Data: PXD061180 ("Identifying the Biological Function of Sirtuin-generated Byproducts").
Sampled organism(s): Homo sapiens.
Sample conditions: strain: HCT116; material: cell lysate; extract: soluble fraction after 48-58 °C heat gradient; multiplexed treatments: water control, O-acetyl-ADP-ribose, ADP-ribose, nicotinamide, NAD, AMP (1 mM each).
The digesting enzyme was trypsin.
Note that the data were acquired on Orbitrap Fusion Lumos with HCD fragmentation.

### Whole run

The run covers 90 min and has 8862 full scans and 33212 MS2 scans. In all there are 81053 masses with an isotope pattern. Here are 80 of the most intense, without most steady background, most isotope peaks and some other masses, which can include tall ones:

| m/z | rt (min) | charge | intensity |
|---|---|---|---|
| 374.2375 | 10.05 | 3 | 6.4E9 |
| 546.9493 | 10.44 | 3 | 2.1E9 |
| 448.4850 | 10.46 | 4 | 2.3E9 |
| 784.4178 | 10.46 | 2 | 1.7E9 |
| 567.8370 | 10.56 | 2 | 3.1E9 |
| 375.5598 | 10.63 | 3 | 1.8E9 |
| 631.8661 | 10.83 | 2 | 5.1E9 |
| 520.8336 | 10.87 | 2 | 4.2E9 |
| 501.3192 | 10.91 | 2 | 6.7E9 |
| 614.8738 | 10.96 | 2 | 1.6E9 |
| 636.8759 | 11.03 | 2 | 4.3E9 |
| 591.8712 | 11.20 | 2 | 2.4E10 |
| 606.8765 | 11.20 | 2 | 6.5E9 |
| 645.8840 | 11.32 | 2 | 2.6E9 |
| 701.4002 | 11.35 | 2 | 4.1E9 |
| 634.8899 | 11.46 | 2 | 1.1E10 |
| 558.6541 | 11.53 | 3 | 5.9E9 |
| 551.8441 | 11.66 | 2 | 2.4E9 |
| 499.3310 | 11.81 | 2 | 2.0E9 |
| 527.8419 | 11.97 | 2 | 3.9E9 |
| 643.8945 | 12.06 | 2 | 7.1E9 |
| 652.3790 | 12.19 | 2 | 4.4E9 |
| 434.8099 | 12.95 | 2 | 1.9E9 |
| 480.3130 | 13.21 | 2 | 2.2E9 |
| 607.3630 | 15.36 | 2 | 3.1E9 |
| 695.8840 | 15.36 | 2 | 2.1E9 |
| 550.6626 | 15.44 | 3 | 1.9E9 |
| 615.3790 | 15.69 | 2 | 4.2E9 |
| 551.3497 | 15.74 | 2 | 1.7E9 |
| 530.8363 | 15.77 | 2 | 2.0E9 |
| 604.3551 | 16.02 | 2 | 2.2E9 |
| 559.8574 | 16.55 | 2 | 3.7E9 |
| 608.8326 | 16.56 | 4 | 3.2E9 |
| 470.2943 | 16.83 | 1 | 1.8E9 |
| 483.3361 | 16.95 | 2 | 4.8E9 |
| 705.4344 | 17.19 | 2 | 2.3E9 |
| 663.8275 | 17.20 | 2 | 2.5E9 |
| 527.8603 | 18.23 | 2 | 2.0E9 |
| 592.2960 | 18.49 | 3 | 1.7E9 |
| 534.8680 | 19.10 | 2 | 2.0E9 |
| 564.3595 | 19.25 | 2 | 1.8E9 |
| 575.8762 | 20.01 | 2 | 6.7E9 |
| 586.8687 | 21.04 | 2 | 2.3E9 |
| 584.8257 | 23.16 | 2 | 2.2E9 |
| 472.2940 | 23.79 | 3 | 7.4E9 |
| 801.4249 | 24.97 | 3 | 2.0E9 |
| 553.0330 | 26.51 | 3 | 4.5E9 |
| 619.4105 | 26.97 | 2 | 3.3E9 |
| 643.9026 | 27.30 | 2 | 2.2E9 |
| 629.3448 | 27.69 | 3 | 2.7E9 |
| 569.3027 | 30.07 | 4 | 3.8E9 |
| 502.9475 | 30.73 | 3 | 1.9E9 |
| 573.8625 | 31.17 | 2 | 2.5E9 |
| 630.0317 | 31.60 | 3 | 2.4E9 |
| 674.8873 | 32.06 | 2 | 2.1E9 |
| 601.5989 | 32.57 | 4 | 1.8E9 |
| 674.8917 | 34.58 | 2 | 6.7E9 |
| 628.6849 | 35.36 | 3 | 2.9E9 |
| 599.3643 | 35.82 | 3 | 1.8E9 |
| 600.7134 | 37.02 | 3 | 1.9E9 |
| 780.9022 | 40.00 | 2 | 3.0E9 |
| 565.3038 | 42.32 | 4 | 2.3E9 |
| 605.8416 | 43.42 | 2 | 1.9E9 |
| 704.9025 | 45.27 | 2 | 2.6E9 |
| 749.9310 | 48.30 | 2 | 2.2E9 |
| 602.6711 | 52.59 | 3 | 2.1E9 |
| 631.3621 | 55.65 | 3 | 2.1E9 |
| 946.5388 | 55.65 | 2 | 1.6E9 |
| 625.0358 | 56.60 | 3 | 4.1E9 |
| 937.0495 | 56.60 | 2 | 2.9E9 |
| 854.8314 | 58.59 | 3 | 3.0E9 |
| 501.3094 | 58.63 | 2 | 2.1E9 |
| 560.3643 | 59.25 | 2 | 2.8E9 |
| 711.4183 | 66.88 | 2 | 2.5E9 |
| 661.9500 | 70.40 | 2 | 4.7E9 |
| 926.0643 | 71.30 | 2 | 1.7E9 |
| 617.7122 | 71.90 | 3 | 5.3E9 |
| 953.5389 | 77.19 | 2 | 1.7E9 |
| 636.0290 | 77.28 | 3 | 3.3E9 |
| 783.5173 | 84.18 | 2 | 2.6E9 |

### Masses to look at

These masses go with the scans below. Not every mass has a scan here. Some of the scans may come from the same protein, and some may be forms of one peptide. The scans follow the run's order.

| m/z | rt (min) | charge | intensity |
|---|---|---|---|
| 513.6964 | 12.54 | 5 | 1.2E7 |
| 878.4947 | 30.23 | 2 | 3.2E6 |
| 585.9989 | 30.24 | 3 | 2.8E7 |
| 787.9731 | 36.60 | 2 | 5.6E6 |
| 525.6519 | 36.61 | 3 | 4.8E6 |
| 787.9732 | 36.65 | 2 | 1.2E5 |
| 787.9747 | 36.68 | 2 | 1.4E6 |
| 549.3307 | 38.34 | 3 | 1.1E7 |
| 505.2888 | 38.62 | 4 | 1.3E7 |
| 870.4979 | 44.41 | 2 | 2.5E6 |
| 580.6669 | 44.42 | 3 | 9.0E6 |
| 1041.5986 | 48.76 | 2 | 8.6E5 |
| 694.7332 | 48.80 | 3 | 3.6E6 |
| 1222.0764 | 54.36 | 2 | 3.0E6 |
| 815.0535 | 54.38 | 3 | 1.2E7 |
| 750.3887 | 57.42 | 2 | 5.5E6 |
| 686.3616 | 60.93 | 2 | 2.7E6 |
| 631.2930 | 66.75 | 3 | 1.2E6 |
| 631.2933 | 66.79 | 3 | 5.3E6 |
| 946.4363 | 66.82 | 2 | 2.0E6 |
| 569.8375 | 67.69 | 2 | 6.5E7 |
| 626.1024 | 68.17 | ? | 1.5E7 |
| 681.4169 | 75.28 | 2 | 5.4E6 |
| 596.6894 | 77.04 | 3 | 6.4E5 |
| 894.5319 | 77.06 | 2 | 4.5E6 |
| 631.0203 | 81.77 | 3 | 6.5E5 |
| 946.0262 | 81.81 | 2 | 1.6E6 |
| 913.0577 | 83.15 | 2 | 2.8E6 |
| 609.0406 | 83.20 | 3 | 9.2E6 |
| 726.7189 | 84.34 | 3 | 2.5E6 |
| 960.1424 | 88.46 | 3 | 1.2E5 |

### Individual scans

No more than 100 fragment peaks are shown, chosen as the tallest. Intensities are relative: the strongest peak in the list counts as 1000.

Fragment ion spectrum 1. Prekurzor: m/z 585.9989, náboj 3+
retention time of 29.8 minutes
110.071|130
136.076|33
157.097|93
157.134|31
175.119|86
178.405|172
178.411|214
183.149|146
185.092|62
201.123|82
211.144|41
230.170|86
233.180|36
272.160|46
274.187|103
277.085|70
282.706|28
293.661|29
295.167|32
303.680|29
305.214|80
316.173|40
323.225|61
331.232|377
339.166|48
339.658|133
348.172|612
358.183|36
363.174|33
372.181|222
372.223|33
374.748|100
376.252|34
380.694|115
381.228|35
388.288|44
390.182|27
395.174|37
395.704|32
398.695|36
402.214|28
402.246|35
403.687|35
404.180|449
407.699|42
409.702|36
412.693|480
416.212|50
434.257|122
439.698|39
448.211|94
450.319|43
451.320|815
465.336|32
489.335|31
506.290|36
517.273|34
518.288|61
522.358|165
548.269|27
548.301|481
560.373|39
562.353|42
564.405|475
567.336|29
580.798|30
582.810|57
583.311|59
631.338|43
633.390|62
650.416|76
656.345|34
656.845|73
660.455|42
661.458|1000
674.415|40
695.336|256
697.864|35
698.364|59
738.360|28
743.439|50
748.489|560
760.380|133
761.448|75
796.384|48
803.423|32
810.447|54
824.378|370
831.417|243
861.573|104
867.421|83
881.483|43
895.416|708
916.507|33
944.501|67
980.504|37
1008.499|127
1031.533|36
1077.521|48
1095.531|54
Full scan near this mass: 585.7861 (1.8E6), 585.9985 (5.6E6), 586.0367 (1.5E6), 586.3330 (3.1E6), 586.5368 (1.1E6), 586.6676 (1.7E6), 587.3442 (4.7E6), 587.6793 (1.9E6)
Putative peptide: [+304.2071]-ENM[+15.9949]EAISPLK[+304.2071] (99%)
Peak identities: 157.097 is internal SP-CO | 183.149 is internal PL-CO | 185.092 is internal SP | 201.123 is internal IS | 211.144 is internal PL | 272.160 is internal AIS | 277.085 is internal M[+15.9949]E | 282.706 is y_2++ | 305.214 is tag ion | 331.232 is y_3++ | 374.748 is y_4++ | 434.257 is b_1 | 451.320 is y_1 | 548.301 is b_2 | 564.405 is y_2 | 631.338 is b_3-CH4SO | 661.458 is y_3 | 695.336 is b_3 | 748.489 is y_4 | 760.380 is b_4-CH4SO | 796.384 is a_4 | 824.378 is b_4 | 831.417 is b_5-CH4SO | 861.573 is y_5 | 867.421 is a_5 | 895.416 is b_5 | 944.501 is b_6-CH4SO | 980.504 is a_6 | 1008.499 is b_6 | 1031.533 is b_7-CH4SO | 1077.521 is b_7-H2O | 1095.531 is b_7

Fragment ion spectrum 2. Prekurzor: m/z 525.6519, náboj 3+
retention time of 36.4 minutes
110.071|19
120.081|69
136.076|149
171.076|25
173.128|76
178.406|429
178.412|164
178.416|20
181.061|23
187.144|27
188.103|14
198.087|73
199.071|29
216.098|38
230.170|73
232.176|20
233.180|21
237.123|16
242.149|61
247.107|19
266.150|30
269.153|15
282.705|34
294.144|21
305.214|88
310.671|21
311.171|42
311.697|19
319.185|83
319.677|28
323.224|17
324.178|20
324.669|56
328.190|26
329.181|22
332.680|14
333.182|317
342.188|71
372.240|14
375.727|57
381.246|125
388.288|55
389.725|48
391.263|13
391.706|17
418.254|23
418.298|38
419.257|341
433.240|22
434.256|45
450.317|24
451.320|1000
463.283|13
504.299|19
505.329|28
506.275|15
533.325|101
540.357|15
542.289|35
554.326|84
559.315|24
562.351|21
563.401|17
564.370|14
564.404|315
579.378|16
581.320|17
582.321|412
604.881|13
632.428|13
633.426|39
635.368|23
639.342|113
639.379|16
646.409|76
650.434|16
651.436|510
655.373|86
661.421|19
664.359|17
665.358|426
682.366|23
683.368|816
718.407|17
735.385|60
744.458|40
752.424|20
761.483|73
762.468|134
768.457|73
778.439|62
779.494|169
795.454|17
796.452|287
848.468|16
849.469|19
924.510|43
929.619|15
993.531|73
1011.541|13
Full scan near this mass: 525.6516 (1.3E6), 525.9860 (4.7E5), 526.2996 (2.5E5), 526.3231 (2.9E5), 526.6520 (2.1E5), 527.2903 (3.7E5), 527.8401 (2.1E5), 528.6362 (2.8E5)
Putative peptide: [+304.2071]-NYTIQSLK[+304.2071] (99%)
Peak identities: 136.076 is imm Y | 188.103 is internal QS-CO | 198.087 is internal QS-H2O | 216.098 is internal QS | 242.149 is internal IQ | 282.705 is y_2++ | 305.214 is tag ion | 311.171 is internal IQS-H2O | 329.181 is internal IQS | 381.246 is y_4-H2O++ | 391.263 is a_1 | 419.257 is b_1 | 451.320 is y_1 | 554.326 is a_2 | 564.404 is y_2 | 582.321 is b_2 | 633.426 is y_3-H2O | 651.436 is y_3 | 655.373 is a_3 | 665.358 is b_3-H2O | 683.368 is b_3 | 761.483 is y_4-H2O | 762.468 is y_4-NH3 | 768.457 is a_4 | 778.439 is b_4-H2O | 779.494 is y_4 | 796.452 is b_4 | 924.510 is b_5 | 993.531 is b_6-H2O | 1011.541 is b_6

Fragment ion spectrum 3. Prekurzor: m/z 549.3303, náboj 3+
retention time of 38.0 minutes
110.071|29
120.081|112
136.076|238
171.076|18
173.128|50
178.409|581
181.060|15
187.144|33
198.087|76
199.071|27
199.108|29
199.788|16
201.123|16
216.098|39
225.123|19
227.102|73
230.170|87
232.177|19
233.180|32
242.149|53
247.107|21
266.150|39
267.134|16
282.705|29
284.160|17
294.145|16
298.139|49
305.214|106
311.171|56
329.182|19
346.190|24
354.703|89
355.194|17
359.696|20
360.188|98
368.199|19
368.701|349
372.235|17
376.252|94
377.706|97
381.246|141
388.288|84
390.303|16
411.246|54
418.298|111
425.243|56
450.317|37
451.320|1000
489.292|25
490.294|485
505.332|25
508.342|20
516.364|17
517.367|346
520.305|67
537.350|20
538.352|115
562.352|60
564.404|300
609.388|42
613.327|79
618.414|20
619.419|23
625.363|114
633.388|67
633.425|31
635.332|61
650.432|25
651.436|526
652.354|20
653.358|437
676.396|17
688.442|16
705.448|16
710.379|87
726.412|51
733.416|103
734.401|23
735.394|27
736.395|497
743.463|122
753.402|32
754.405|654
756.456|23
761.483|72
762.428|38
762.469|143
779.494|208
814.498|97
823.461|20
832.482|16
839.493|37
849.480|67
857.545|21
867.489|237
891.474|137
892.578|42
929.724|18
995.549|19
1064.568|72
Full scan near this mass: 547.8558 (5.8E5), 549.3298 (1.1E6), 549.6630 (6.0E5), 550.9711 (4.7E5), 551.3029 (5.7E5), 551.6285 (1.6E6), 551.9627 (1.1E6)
Against scan 2, the neutral mass is about 71.04 Da heavier. The peaks in common include scan 2's y_1, y_2, y_2++, y_3 and y_4. Moved by the same mass: scan 2's b_1 to 490.294 (b_2 here), b_2 to 653.358 (b_3 here), b_3 to 754.405 (b_4 here), b_4 to 867.489 (b_5 here), b_5 to 995.549 (b_6 here).
Putative peptide: [+304.2071]-ANYTIQSLK[+304.2071] (99%)
Peak identities: 136.076 is imm Y | 173.128 is internal SL-CO | 198.087 is internal QS-H2O | 201.123 is internal SL | 216.098 is internal QS | 242.149 is internal IQ | 282.705 is y_2++ | 305.214 is tag ion | 311.171 is internal IQS-H2O | 329.182 is internal IQS | 376.252 is b_1 | 381.246 is y_4-H2O++ | 451.320 is y_1 | 490.294 is b_2 | 564.404 is y_2 | 625.363 is a_3 | 633.425 is y_3-H2O | 651.436 is y_3 | 653.358 is b_3 | 726.412 is a_4 | 736.395 is b_4-H2O | 754.405 is b_4 | 761.483 is y_4-H2O | 762.469 is y_4-NH3 | 779.494 is y_4 | 839.493 is a_5 | 849.480 is b_5-H2O | 867.489 is b_5 | 892.578 is y_5 | 995.549 is b_6 | 1064.568 is b_7-H2O

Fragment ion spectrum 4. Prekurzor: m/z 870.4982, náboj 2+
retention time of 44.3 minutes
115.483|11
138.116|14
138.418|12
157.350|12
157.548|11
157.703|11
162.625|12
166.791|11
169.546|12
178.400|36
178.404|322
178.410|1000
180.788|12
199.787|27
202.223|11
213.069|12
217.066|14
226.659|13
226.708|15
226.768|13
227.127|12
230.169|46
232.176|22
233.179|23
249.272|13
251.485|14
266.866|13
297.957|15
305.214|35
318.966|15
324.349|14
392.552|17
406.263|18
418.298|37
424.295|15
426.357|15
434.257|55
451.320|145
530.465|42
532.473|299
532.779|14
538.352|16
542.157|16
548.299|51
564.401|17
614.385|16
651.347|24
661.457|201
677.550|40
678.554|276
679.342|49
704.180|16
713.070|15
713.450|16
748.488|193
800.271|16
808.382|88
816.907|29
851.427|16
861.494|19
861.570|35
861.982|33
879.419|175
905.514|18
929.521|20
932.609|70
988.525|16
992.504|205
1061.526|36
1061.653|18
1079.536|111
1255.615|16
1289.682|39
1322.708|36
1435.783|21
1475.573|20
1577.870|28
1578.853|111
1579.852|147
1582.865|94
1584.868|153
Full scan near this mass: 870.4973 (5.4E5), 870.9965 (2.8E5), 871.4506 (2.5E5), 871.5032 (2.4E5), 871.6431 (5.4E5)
Relative to scan 1, this peptide measures about 15.99 Da lighter. Recurring here: scan 1's b_1, b_2, y_1, y_2, y_3, y_4 and y_5. Shifted by that mass: that scan's b_3 to 679.342, b_4 to 808.382, b_5 to 879.419, b_6 to 992.504, b_7 to 1079.536.
Putative peptide: [+304.2071]-ENMEAISPLK[+304.2071] (99%)
Peak identities: 305.214 is tag ion | 406.263 is a_1 | 434.257 is b_1 | 451.320 is y_1 | 548.299 is b_2 | 564.401 is y_2 | 651.347 is a_3 | 661.457 is y_3 | 679.342 is b_3 | 748.488 is y_4 | 808.382 is b_4 | 851.427 is a_5 | 861.494 is precursor-H2O++ | 861.570 is y_5 | 861.982 is precursor-NH3++ | 879.419 is b_5 | 932.609 is y_6 | 992.504 is b_6 | 1061.526 is b_7-H2O | 1061.653 is y_7 | 1079.536 is b_7 | 1289.682 is b_9

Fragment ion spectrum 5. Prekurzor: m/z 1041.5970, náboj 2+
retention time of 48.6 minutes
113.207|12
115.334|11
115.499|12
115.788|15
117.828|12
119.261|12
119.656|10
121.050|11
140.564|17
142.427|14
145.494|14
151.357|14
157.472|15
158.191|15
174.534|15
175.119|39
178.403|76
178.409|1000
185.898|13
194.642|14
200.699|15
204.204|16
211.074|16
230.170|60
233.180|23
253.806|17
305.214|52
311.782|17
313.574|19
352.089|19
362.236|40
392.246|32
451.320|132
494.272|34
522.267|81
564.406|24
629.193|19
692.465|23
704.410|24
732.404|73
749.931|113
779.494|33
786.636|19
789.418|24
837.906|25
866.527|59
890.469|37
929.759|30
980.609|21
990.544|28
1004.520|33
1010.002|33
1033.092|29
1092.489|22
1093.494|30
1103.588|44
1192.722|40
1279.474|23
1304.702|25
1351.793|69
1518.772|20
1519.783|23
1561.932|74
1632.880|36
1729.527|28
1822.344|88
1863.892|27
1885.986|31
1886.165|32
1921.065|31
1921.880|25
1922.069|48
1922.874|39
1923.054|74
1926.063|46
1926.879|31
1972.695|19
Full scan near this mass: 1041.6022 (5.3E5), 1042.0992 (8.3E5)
Putative peptide: [+304.2071]-GC[+57.0215]PIGTGGVLSSQIK[+304.2071] (99%)
Peak identities: 305.214 is tag ion | 362.236 is b_1 | 451.320 is y_1 | 494.272 is a_2 | 522.267 is b_2 | 564.406 is y_2 | 692.465 is y_3 | 704.410 is a_4 | 732.404 is b_4 | 779.494 is y_4 | 789.418 is b_5 | 866.527 is y_5 | 890.469 is b_6 | 1004.520 is b_8 | 1033.092 is precursor-NH3++ | 1103.588 is b_9 | 1192.722 is y_9

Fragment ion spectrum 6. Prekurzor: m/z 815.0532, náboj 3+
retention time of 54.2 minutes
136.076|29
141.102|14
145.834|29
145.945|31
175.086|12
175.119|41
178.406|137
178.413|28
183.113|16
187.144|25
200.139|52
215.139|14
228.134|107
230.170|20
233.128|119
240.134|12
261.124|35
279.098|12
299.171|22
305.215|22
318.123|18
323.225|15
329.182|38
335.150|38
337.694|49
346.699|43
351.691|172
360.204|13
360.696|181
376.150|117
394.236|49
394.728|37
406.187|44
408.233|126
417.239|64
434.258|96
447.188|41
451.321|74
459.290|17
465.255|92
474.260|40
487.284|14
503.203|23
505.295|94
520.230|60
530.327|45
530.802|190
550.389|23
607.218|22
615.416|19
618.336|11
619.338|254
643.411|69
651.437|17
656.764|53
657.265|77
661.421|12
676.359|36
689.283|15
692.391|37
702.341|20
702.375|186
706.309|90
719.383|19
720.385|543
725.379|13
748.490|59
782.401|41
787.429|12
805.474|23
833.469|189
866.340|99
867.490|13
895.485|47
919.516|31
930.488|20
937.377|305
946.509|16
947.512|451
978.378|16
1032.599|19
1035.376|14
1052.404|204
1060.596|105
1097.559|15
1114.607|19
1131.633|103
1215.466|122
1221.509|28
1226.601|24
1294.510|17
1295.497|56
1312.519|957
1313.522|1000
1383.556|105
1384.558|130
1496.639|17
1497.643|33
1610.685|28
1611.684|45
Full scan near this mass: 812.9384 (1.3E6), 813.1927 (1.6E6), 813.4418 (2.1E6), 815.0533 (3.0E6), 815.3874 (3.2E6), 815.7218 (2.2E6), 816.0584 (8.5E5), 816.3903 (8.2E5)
Putative peptide: [+304.2071]-EANTLNLAPYDAC[+57.0215]WNAC[+57.0215]R (99%)
Peak identities: 136.076 is imm Y | 175.119 is y_1 | 187.144 is internal TL-CO | 200.139 is internal LN-CO | 215.139 is internal TL | 228.134 is internal LN | 233.128 is internal PY-CO | 261.124 is internal PY | 279.098 is internal YD | 299.171 is internal NLA | 305.215 is tag ion | 318.123 is y_2-NH3 | 329.182 is internal NTL | 335.150 is y_2 | 376.150 is internal PYD | 406.187 is y_3 | 434.258 is b_1 | 447.188 is internal APYD | 487.284 is b_2-H2O | 503.203 is y_4-NH3 | 505.295 is b_2 | 520.230 is y_4 | 607.218 is internal PYDAC[+57.0215] | 619.338 is b_3 | 656.764 is y_10++ | 657.265 is y_10++ 13C | 689.283 is y_5-NH3 | 692.391 is a_4 | 702.375 is b_4-H2O | 706.309 is y_5 | 720.385 is b_4 | 805.474 is a_5 | 833.469 is b_5 | 866.340 is y_6 | 919.516 is a_6 | 930.488 is b_6-NH3 | 937.377 is y_7 | 947.512 is b_6 | 1032.599 is a_7 | 1035.376 is y_8-NH3 | 1052.404 is y_8 | 1060.596 is b_7 | 1114.607 is b_8-NH3 | 1131.633 is b_8 | 1215.466 is y_9 | 1294.510 is y_10-H2O | 1295.497 is y_10-NH3 | 1312.519 is y_10 | 1313.522 is y_10 13C | 1383.556 is y_11 | 1384.558 is y_11 13C | 1496.639 is y_12 | 1610.685 is y_13 | 1611.684 is y_13 13C

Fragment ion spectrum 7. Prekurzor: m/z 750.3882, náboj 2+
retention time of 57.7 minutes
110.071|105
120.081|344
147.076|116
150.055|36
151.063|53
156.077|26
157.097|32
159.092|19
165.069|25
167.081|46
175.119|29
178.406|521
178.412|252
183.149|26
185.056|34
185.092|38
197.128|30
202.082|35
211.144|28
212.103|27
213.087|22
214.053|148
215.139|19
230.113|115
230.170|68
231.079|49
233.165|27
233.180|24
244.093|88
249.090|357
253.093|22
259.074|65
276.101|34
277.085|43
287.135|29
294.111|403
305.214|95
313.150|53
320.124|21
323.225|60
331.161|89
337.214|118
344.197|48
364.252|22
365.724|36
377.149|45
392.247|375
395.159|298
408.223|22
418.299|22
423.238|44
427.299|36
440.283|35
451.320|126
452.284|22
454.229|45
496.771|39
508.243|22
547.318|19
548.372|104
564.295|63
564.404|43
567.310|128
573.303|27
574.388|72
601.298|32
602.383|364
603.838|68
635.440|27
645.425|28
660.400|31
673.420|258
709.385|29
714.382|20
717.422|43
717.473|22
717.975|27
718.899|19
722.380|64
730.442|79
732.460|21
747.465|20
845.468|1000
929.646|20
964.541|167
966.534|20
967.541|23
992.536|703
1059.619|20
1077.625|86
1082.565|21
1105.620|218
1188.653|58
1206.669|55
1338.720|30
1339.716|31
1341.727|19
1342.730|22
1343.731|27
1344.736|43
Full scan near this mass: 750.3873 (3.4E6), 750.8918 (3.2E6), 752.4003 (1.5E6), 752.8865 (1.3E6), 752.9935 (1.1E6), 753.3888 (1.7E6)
Putative peptide: [+304.2071]-SPLAGDFITM[+15.9949]Q (99%)
Peak identities: 120.081 is imm F | 147.076 is y_1 | 183.149 is internal PL-CO | 197.128 is internal IT-H2O | 211.144 is internal PL | 215.139 is internal IT | 230.113 is y_2-CH4SO | 231.079 is internal TM[+15.9949]-H2O | 244.093 is internal AGD | 249.090 is internal TM[+15.9949] | 276.101 is y_2-H2O | 277.085 is y_2-NH3 | 294.111 is y_2 | 305.214 is tag ion | 320.124 is internal GDF | 331.161 is y_3-CH4SO | 364.252 is a_1 | 377.149 is y_3-H2O | 392.247 is b_1 | 395.159 is y_3 | 454.229 is internal PLAGD | 508.243 is y_4 | 574.388 is a_3 | 601.298 is internal PLAGDF | 602.383 is b_3 | 645.425 is a_4 | 673.420 is b_4 | 730.442 is b_5 | 845.468 is b_6 | 964.541 is a_7 | 992.536 is b_7 | 1077.625 is a_8 | 1105.620 is b_8 | 1188.653 is b_9-H2O | 1206.669 is b_9

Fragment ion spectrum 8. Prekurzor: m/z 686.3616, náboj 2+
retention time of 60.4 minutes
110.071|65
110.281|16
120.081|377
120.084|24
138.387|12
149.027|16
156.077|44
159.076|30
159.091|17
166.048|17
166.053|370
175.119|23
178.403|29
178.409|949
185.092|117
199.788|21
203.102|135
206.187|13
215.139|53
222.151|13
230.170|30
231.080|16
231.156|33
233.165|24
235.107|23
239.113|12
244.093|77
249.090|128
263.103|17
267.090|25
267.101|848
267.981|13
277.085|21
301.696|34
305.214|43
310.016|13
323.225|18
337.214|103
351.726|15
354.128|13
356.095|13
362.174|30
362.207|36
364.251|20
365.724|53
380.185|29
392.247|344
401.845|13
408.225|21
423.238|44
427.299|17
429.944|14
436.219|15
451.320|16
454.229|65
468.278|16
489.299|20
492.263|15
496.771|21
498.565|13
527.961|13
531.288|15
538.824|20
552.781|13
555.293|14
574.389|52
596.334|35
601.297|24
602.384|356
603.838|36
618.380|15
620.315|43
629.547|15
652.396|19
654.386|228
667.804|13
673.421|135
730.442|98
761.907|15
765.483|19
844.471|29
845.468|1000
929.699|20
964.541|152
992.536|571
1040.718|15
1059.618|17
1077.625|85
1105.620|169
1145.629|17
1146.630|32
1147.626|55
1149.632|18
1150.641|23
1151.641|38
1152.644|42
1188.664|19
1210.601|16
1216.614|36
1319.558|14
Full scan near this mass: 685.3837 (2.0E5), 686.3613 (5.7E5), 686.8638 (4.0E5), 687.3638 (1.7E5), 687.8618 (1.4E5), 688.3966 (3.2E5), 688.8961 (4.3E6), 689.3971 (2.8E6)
Relative to scan 7, this peptide measures about 128.05 Da lighter. Recurring here: that scan's b_1, b_3, b_4, b_5, b_6, b_7 and b_8. Moved by the same mass: scan 7's y_2 to 166.053 (y_1 here), y_3 to 267.101 (y_2 here), y_4 to 380.185 (y_3 here).
Putative peptide: [+304.2071]-SPLAGDFITM[+15.9949] (99%)
Peak identities: 120.081 is imm F | 166.053 is y_1 | 203.102 is y_2-CH4SO | 215.139 is internal IT | 235.107 is internal DF-CO | 244.093 is internal AGD | 249.090 is y_2-H2O | 263.103 is internal DF | 267.101 is y_2 | 305.214 is tag ion | 362.174 is y_3-H2O | 362.207 is internal FIT | 364.251 is a_1 | 380.185 is y_3 | 392.247 is b_1 | 454.229 is internal PLAGD | 489.299 is b_2 | 574.389 is a_3 | 601.297 is internal PLAGDF | 602.384 is b_3 | 673.421 is b_4 | 730.442 is b_5 | 845.468 is b_6 | 964.541 is a_7 | 992.536 is b_7 | 1077.625 is a_8 | 1105.620 is b_8 | 1188.664 is b_9-H2O

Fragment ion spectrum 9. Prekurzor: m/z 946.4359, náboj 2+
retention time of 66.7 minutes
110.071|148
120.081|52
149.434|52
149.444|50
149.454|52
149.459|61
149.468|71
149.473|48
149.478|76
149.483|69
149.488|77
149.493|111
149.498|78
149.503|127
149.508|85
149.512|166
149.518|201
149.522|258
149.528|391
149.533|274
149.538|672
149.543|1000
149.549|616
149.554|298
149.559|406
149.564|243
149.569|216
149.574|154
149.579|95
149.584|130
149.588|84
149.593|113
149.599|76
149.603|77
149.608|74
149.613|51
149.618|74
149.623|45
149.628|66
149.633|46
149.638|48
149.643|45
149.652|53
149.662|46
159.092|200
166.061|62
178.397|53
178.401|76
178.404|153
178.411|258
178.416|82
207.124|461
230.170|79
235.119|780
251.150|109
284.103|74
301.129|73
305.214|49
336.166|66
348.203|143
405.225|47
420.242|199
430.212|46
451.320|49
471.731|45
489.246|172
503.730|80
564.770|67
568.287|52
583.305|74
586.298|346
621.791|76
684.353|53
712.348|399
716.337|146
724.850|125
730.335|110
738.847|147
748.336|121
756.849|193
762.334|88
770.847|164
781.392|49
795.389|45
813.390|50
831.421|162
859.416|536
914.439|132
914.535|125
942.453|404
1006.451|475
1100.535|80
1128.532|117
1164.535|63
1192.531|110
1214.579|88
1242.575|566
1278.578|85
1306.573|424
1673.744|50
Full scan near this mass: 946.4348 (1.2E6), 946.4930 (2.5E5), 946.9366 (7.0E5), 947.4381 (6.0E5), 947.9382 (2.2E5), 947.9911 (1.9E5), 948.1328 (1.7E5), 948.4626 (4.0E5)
Putative peptide: [+304.2071]-DYEFM[+15.9949]WNPHLGY (99%)
Peak identities: 110.071 is imm H | 120.081 is imm F | 159.092 is imm W | 305.214 is tag ion | 348.203 is internal PHL | 405.225 is internal PHLG | 420.242 is b_1 | 489.246 is y_4 | 583.305 is b_2 | 586.298 is y_5 | 684.353 is a_3 | 712.348 is b_3 | 762.334 is b_9-NH3++ | 770.847 is b_9++ | 831.421 is a_4 | 859.416 is b_4 | 914.439 is precursor-CH4SO++ | 942.453 is b_5-CH4SO | 1006.451 is b_5 | 1128.532 is b_6-CH4SO | 1164.535 is a_6 | 1192.531 is b_6 | 1242.575 is b_7-CH4SO | 1278.578 is a_7 | 1306.573 is b_7

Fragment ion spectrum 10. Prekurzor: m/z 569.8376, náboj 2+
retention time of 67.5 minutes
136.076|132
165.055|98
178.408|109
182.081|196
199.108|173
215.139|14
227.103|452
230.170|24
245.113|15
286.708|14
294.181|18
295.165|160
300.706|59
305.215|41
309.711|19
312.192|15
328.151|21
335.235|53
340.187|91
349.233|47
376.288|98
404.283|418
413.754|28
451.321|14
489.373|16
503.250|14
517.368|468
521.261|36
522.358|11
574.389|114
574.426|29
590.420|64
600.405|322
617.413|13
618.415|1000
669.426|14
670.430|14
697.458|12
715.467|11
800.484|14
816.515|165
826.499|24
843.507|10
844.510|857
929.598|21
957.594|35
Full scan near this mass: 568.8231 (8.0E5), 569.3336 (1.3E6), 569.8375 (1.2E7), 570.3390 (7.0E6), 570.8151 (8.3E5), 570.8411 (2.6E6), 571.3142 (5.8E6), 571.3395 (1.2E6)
Putative peptide: [+304.2071]-VLTPELY (99%)
Peak identities: 136.076 is imm Y | 182.081 is y_1 | 199.108 is internal TP | 215.139 is internal LT | 227.103 is internal PE | 294.181 is internal LTP-H2O | 295.165 is y_2 | 305.215 is tag ion | 312.192 is internal LTP | 328.151 is internal TPE | 340.187 is internal PEL | 376.288 is a_1 | 404.283 is b_1 | 489.373 is a_2 | 503.250 is y_4-H2O | 517.368 is b_2 | 521.261 is y_4 | 590.420 is a_3 | 600.405 is b_3-H2O | 618.415 is b_3 | 697.458 is b_4-H2O | 715.467 is b_4 | 816.515 is a_5 | 826.499 is b_5-H2O | 844.510 is b_5 | 929.598 is a_6 | 957.594 is b_6

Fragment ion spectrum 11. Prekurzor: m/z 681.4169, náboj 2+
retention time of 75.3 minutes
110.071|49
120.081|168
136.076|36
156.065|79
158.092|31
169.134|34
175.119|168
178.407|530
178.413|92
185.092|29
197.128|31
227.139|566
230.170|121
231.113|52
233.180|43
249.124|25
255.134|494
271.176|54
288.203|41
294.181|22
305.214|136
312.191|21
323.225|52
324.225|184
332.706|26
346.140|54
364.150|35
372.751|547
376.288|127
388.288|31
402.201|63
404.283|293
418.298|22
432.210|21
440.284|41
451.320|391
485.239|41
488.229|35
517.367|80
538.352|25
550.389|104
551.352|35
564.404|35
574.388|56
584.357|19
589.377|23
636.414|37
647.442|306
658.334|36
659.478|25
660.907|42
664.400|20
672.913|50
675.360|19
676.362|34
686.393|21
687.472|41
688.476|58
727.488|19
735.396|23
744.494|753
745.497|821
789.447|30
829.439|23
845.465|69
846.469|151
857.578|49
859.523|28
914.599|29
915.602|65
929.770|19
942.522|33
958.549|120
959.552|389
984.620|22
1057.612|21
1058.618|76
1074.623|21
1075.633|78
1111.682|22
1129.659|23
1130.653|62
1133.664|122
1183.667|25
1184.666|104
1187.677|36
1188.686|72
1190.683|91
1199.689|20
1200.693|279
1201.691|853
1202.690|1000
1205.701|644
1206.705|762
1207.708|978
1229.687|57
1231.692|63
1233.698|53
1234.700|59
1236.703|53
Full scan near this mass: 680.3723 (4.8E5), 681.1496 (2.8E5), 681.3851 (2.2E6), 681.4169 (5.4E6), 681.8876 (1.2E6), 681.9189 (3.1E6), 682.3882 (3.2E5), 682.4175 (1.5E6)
Putative peptide: [+304.2071]-VLGLGLGC[+57.0215]LR (90%)
Peak identities: 158.092 is y_1-NH3 | 175.119 is y_1 | 271.176 is y_2-NH3 | 288.203 is y_2 | 305.214 is tag ion | 376.288 is a_1 | 404.283 is b_1 | 488.229 is y_4-NH3 | 517.367 is b_2 | 574.388 is b_3 | 658.334 is y_6-NH3 | 659.478 is a_4 | 675.360 is y_6 | 687.472 is b_4 | 744.494 is b_5 | 845.465 is y_8 | 857.578 is b_6 | 914.599 is b_7 | 958.549 is y_9 | 1074.623 is b_8

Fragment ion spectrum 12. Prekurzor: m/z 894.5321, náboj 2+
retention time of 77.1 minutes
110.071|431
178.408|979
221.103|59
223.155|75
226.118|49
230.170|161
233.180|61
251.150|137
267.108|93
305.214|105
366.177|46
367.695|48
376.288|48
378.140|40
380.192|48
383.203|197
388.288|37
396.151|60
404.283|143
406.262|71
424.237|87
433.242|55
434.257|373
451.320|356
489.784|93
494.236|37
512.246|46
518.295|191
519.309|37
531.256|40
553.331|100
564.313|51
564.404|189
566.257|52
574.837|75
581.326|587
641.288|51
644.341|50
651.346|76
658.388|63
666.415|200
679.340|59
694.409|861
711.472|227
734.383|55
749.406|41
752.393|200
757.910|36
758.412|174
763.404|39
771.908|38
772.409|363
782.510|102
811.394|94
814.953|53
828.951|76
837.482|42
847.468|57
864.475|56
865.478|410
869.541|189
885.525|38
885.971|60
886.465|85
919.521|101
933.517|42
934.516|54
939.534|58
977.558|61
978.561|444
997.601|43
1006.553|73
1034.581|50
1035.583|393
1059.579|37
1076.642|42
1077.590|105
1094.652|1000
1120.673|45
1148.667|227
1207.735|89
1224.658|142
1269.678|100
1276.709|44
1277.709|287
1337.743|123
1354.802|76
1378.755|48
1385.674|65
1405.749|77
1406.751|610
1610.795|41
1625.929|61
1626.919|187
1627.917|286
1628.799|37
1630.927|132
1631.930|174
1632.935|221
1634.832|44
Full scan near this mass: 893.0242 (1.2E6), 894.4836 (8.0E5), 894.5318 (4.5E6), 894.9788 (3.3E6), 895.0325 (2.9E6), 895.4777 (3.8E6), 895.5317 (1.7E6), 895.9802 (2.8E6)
Putative peptide: [+304.2071]-EFLPQSAFLK[+304.2071] (99%)
Peak identities: 305.214 is tag ion | 406.262 is a_1 | 434.257 is b_1 | 451.320 is y_1 | 531.256 is internal PQSAF | 553.331 is a_2 | 564.404 is y_2 | 581.326 is b_2 | 644.341 is internal PQSAFL | 666.415 is a_3 | 694.409 is b_3 | 711.472 is y_3 | 782.510 is y_4 | 869.541 is y_5 | 885.525 is precursor-H2O++ | 919.521 is b_5 | 978.561 is a_6 | 997.601 is y_6 | 1006.553 is b_6 | 1059.579 is b_7-H2O | 1076.642 is y_7-H2O | 1077.590 is b_7 | 1094.652 is y_7 | 1207.735 is y_8 | 1224.658 is b_8 | 1337.743 is b_9 | 1354.802 is y_9

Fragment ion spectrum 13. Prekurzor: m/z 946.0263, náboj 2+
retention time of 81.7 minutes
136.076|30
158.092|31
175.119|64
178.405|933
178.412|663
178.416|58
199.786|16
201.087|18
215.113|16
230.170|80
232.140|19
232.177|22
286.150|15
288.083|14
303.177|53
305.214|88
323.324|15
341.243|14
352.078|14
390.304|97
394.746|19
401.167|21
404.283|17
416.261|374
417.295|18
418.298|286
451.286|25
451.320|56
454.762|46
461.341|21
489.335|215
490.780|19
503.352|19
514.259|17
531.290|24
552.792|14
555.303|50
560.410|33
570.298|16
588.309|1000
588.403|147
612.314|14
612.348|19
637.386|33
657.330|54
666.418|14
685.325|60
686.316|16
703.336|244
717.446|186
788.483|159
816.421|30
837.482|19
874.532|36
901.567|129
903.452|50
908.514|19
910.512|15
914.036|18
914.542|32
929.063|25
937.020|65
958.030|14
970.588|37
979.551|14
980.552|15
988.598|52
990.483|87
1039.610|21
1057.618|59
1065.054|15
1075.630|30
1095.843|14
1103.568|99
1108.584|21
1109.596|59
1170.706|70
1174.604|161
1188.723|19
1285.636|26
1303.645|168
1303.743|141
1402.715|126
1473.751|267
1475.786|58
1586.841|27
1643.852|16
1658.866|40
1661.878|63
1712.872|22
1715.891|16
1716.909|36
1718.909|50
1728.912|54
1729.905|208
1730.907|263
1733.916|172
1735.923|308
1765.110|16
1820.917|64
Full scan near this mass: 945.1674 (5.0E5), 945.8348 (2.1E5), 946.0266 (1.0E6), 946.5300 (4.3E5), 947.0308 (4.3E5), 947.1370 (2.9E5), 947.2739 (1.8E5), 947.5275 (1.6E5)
Putative peptide: [+304.2071]-LAVEALSSLDGDLAGR (99%)
Peak identities: 158.092 is y_1-NH3 | 175.119 is y_1 | 201.087 is internal EA | 215.113 is y_2-NH3 | 232.140 is y_2 | 286.150 is y_3-NH3 | 288.083 is internal DGD | 303.177 is y_3 | 305.214 is tag ion | 390.304 is a_1 | 401.167 is internal LDGD | 416.261 is y_4 | 418.298 is b_1 | 461.341 is a_2 | 489.335 is b_2 | 514.259 is y_5-NH3 | 531.290 is y_5 | 560.410 is a_3 | 570.298 is y_6-H2O | 588.309 is y_6 | 588.403 is b_3 | 685.325 is y_7-H2O | 686.316 is y_7-NH3 | 703.336 is y_7 | 717.446 is b_4 | 788.483 is b_5 | 816.421 is y_8 | 901.567 is b_6 | 903.452 is y_9 | 937.020 is precursor-H2O++ | 970.588 is b_7-H2O | 988.598 is b_7 | 990.483 is y_10 | 1057.618 is b_8-H2O | 1075.630 is b_8 | 1103.568 is y_11 | 1170.706 is b_9-H2O | 1174.604 is y_12 | 1188.723 is b_9 | 1285.636 is y_13-H2O | 1303.645 is y_13 | 1303.743 is b_10 | 1402.715 is y_14 | 1473.751 is y_15 | 1475.786 is b_12

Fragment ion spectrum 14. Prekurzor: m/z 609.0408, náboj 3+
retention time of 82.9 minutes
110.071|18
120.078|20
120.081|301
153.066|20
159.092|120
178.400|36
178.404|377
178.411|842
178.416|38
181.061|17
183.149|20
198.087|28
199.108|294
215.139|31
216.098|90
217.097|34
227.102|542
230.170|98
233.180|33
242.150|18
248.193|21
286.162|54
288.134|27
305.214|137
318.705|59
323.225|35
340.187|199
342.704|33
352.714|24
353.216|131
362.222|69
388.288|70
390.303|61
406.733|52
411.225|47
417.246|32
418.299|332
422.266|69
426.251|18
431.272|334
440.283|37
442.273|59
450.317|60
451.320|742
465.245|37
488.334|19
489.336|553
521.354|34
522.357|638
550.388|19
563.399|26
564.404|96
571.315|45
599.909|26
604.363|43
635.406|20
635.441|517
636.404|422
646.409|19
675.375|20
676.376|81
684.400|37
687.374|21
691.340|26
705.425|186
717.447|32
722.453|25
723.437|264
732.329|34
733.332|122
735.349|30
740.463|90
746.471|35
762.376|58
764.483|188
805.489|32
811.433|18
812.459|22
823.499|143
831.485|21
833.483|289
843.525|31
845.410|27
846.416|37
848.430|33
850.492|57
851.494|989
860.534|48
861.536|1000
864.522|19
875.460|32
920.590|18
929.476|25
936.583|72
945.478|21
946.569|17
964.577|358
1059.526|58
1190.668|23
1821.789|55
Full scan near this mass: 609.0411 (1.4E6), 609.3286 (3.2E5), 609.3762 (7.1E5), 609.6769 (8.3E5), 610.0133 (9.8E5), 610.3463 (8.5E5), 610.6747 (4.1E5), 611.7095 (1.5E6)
Putative peptide: [+304.2071]-IAFSQIPELAK[+304.2071] (99%)
Peak identities: 120.081 is imm F | 198.087 is internal SQ-H2O | 199.108 is internal PE-CO | 216.098 is internal SQ | 227.102 is internal PE | 242.150 is internal QI | 305.214 is tag ion | 340.187 is internal IPE | 390.303 is a_1 | 411.225 is internal PELA | 418.299 is b_1 | 422.266 is y_5-H2O++ | 431.272 is y_5++ | 451.320 is y_1 | 489.336 is b_2 | 522.357 is y_2 | 635.441 is y_3 | 636.404 is b_3 | 705.425 is b_4-H2O | 723.437 is b_4 | 746.471 is y_4-H2O | 764.483 is y_4 | 823.499 is a_5 | 833.483 is b_5-H2O | 843.525 is y_5-H2O | 851.494 is b_5 | 861.536 is y_5 | 936.583 is a_6 | 946.569 is b_6-H2O | 964.577 is b_6 | 1190.668 is b_8

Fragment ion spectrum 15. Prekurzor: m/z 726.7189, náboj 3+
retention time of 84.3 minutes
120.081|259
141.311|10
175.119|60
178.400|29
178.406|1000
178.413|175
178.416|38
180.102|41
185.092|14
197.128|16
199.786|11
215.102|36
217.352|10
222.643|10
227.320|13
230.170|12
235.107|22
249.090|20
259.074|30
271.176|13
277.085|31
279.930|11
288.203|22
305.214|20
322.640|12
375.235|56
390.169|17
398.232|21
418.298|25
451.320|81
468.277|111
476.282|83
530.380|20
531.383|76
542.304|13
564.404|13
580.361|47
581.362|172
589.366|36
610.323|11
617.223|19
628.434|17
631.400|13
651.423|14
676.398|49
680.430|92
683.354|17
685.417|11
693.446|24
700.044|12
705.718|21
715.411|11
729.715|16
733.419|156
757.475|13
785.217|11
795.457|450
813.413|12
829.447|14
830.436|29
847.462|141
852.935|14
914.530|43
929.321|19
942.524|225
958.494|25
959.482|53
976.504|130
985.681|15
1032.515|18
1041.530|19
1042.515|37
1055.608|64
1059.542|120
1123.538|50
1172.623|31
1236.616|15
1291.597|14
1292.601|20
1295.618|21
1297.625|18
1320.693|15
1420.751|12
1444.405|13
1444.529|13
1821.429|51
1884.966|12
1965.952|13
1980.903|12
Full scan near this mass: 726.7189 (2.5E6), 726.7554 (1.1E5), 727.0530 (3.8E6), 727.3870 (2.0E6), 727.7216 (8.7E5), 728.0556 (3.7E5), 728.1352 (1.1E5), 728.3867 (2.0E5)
Putative peptide: [+304.2071]-YIVDFLM[+15.9949]ENGSITSIR (99%)
Peak identities: 120.081 is imm F | 175.119 is y_1 | 215.102 is internal VD | 249.090 is internal M[+15.9949]E-CO | 259.074 is internal M[+15.9949]E-H2O | 271.176 is y_2-NH3 | 277.085 is internal M[+15.9949]E | 288.203 is y_2 | 305.214 is tag ion | 375.235 is y_3 | 390.169 is internal LM[+15.9949]E | 468.277 is b_1 | 476.282 is y_4 | 581.362 is b_2 | 589.366 is y_5 | 676.398 is y_6 | 680.430 is b_3 | 715.411 is y_7-H2O | 733.419 is y_7 | 795.457 is b_4 | 829.447 is y_8-H2O | 830.436 is y_8-NH3 | 847.462 is y_8 | 914.530 is a_5 | 942.524 is b_5 | 958.494 is y_9-H2O | 959.482 is y_9-NH3 | 976.504 is y_9 | 1055.608 is b_6 | 1059.542 is y_10-CH4SO | 1123.538 is y_10 | 1172.623 is y_11-CH4SO | 1236.616 is y_11

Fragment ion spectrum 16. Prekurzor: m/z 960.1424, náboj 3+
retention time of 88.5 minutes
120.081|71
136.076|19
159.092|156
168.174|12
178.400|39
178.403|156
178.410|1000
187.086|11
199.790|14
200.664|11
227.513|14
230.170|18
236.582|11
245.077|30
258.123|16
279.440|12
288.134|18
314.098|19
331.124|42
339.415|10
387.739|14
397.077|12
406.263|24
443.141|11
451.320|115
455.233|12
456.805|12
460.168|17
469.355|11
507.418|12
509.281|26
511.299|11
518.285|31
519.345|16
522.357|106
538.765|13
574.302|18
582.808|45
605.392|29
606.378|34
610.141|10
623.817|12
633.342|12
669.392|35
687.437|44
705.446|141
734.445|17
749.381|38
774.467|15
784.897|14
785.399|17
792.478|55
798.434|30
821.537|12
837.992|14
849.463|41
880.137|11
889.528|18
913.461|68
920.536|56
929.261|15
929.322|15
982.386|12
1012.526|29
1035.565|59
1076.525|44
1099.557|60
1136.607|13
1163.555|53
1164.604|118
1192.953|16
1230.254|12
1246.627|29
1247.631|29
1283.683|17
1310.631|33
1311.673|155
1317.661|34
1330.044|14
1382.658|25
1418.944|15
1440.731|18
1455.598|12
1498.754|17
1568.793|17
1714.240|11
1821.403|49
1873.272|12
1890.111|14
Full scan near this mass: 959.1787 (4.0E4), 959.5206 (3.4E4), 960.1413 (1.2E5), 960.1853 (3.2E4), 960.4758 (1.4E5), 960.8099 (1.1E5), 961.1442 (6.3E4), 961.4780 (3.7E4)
Putative peptide: [+304.2071]-TLSVSQDEFWAFSYDEM[+15.9949]AK[+304.2071] (99%)
Peak identities: 120.081 is imm F | 136.076 is imm Y | 159.092 is imm W | 331.124 is internal SQD | 406.263 is b_1 | 451.320 is y_1 | 460.168 is internal SQDE | 519.345 is b_2 | 522.357 is y_2 | 538.765 is y_6++ | 605.392 is y_3-CH4SO | 606.378 is b_3 | 669.392 is y_3 | 687.437 is b_4-H2O | 705.446 is b_4 | 774.467 is b_5-H2O | 792.478 is b_5 | 798.434 is y_4 | 849.463 is y_5-CH4SO | 913.461 is y_5 | 920.536 is b_6 | 1012.526 is y_6-CH4SO | 1035.565 is b_7 | 1076.525 is y_6 | 1099.557 is y_7-CH4SO | 1136.607 is a_8 | 1163.555 is y_7 | 1164.604 is b_8 | 1246.627 is y_8-CH4SO | 1247.631 is y_8-CH4SO 13C | 1283.683 is a_9 | 1310.631 is y_8 | 1311.673 is b_9 | 1317.661 is y_9-CH4SO | 1568.793 is b_11

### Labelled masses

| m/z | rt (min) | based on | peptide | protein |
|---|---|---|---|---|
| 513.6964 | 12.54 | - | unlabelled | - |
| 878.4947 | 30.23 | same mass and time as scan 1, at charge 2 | [+304.2071]-ENM[+15.9949]EAISPLK[+304.2071] | ACTL6A |
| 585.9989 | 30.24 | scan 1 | [+304.2071]-ENM[+15.9949]EAISPLK[+304.2071] | ACTL6A |
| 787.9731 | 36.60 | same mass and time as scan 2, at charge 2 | [+304.2071]-NYTIQSLK[+304.2071] | CHMP5 |
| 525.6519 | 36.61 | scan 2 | [+304.2071]-NYTIQSLK[+304.2071] | CHMP5 |
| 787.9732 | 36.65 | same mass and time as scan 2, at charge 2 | [+304.2071]-NYTIQSLK[+304.2071] | CHMP5 |
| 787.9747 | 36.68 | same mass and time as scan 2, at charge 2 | [+304.2071]-NYTIQSLK[+304.2071] | CHMP5 |
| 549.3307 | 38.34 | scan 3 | [+304.2071]-ANYTIQSLK[+304.2071] | CHMP5 |
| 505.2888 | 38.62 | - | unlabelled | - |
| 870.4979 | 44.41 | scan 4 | [+304.2071]-ENMEAISPLK[+304.2071] | ACTL6A |
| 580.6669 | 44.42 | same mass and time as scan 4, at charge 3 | [+304.2071]-ENMEAISPLK[+304.2071] | ACTL6A |
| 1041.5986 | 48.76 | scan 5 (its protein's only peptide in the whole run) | [+304.2071]-GC[+57.0215]PIGTGGVLSSQIK[+304.2071] | IFT74 (rests on one peptide) |
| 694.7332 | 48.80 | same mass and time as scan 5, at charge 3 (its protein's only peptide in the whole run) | [+304.2071]-GC[+57.0215]PIGTGGVLSSQIK[+304.2071] | IFT74 (rests on one peptide) |
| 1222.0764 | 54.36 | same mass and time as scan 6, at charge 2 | [+304.2071]-EANTLNLAPYDAC[+57.0215]WNAC[+57.0215]R | EIF2B3 |
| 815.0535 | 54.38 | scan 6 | [+304.2071]-EANTLNLAPYDAC[+57.0215]WNAC[+57.0215]R | EIF2B3 |
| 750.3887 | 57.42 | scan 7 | [+304.2071]-SPLAGDFITM[+15.9949]Q | ACTL6A |
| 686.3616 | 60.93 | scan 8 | [+304.2071]-SPLAGDFITM[+15.9949] | ACTL6A |
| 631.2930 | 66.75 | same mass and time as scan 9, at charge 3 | [+304.2071]-DYEFM[+15.9949]WNPHLGY | CKB |
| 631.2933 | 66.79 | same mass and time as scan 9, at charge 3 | [+304.2071]-DYEFM[+15.9949]WNPHLGY | CKB |
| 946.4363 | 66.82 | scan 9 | [+304.2071]-DYEFM[+15.9949]WNPHLGY | CKB |
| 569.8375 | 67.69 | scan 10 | [+304.2071]-VLTPELY | CKB |
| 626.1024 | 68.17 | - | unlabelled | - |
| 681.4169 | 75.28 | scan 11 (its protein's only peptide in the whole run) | [+304.2071]-VLGLGLGC[+57.0215]LR | NUDT16L1 (rests on one peptide) |
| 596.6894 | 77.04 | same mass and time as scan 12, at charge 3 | [+304.2071]-EFLPQSAFLK[+304.2071] | LIPA |
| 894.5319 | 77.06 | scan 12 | [+304.2071]-EFLPQSAFLK[+304.2071] | LIPA |
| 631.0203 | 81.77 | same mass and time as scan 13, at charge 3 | [+304.2071]-LAVEALSSLDGDLAGR | CKB |
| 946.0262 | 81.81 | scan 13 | [+304.2071]-LAVEALSSLDGDLAGR | CKB |
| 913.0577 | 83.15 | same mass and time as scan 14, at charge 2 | [+304.2071]-IAFSQIPELAK[+304.2071] | LIPA |
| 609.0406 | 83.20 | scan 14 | [+304.2071]-IAFSQIPELAK[+304.2071] | LIPA |
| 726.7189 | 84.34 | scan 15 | [+304.2071]-YIVDFLM[+15.9949]ENGSITSIR | EIF2B3 |
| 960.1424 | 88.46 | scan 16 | [+304.2071]-TLSVSQDEFWAFSYDEM[+15.9949]AK[+304.2071] | LIPA |

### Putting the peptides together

- Scans 1, 4, 7 and 8: 3 peptides of Actin-like protein 6A (ACTL6A, O96019). These scans cover residues 80-89 and 195-205 of its 429 residues.
- Scans 2 and 3: 2 peptides of Charged multivesicular body protein 5 (CHMP5, Q9NZZ3). These scans cover residues 92-100 of its 219 residues.
- Scans 6 and 15: 2 peptides of Translation initiation factor eIF2B subunit gamma (EIF2B3, Q9NR50). These scans cover residues 210-225 and 269-286 of its 452 residues.
- Scans 9, 10 and 13: 3 peptides of Creatine kinase B-type (CKB, P12277). These scans cover residues 33-39, 157-172 and 268-279 of its 381 residues.
- Scans 12, 14 and 16: 3 peptides of Lysosomal acid lipase/cholesteryl ester hydrolase (LIPA, P38571). These scans cover residues 131-149, 182-192 and 232-241 of its 399 residues.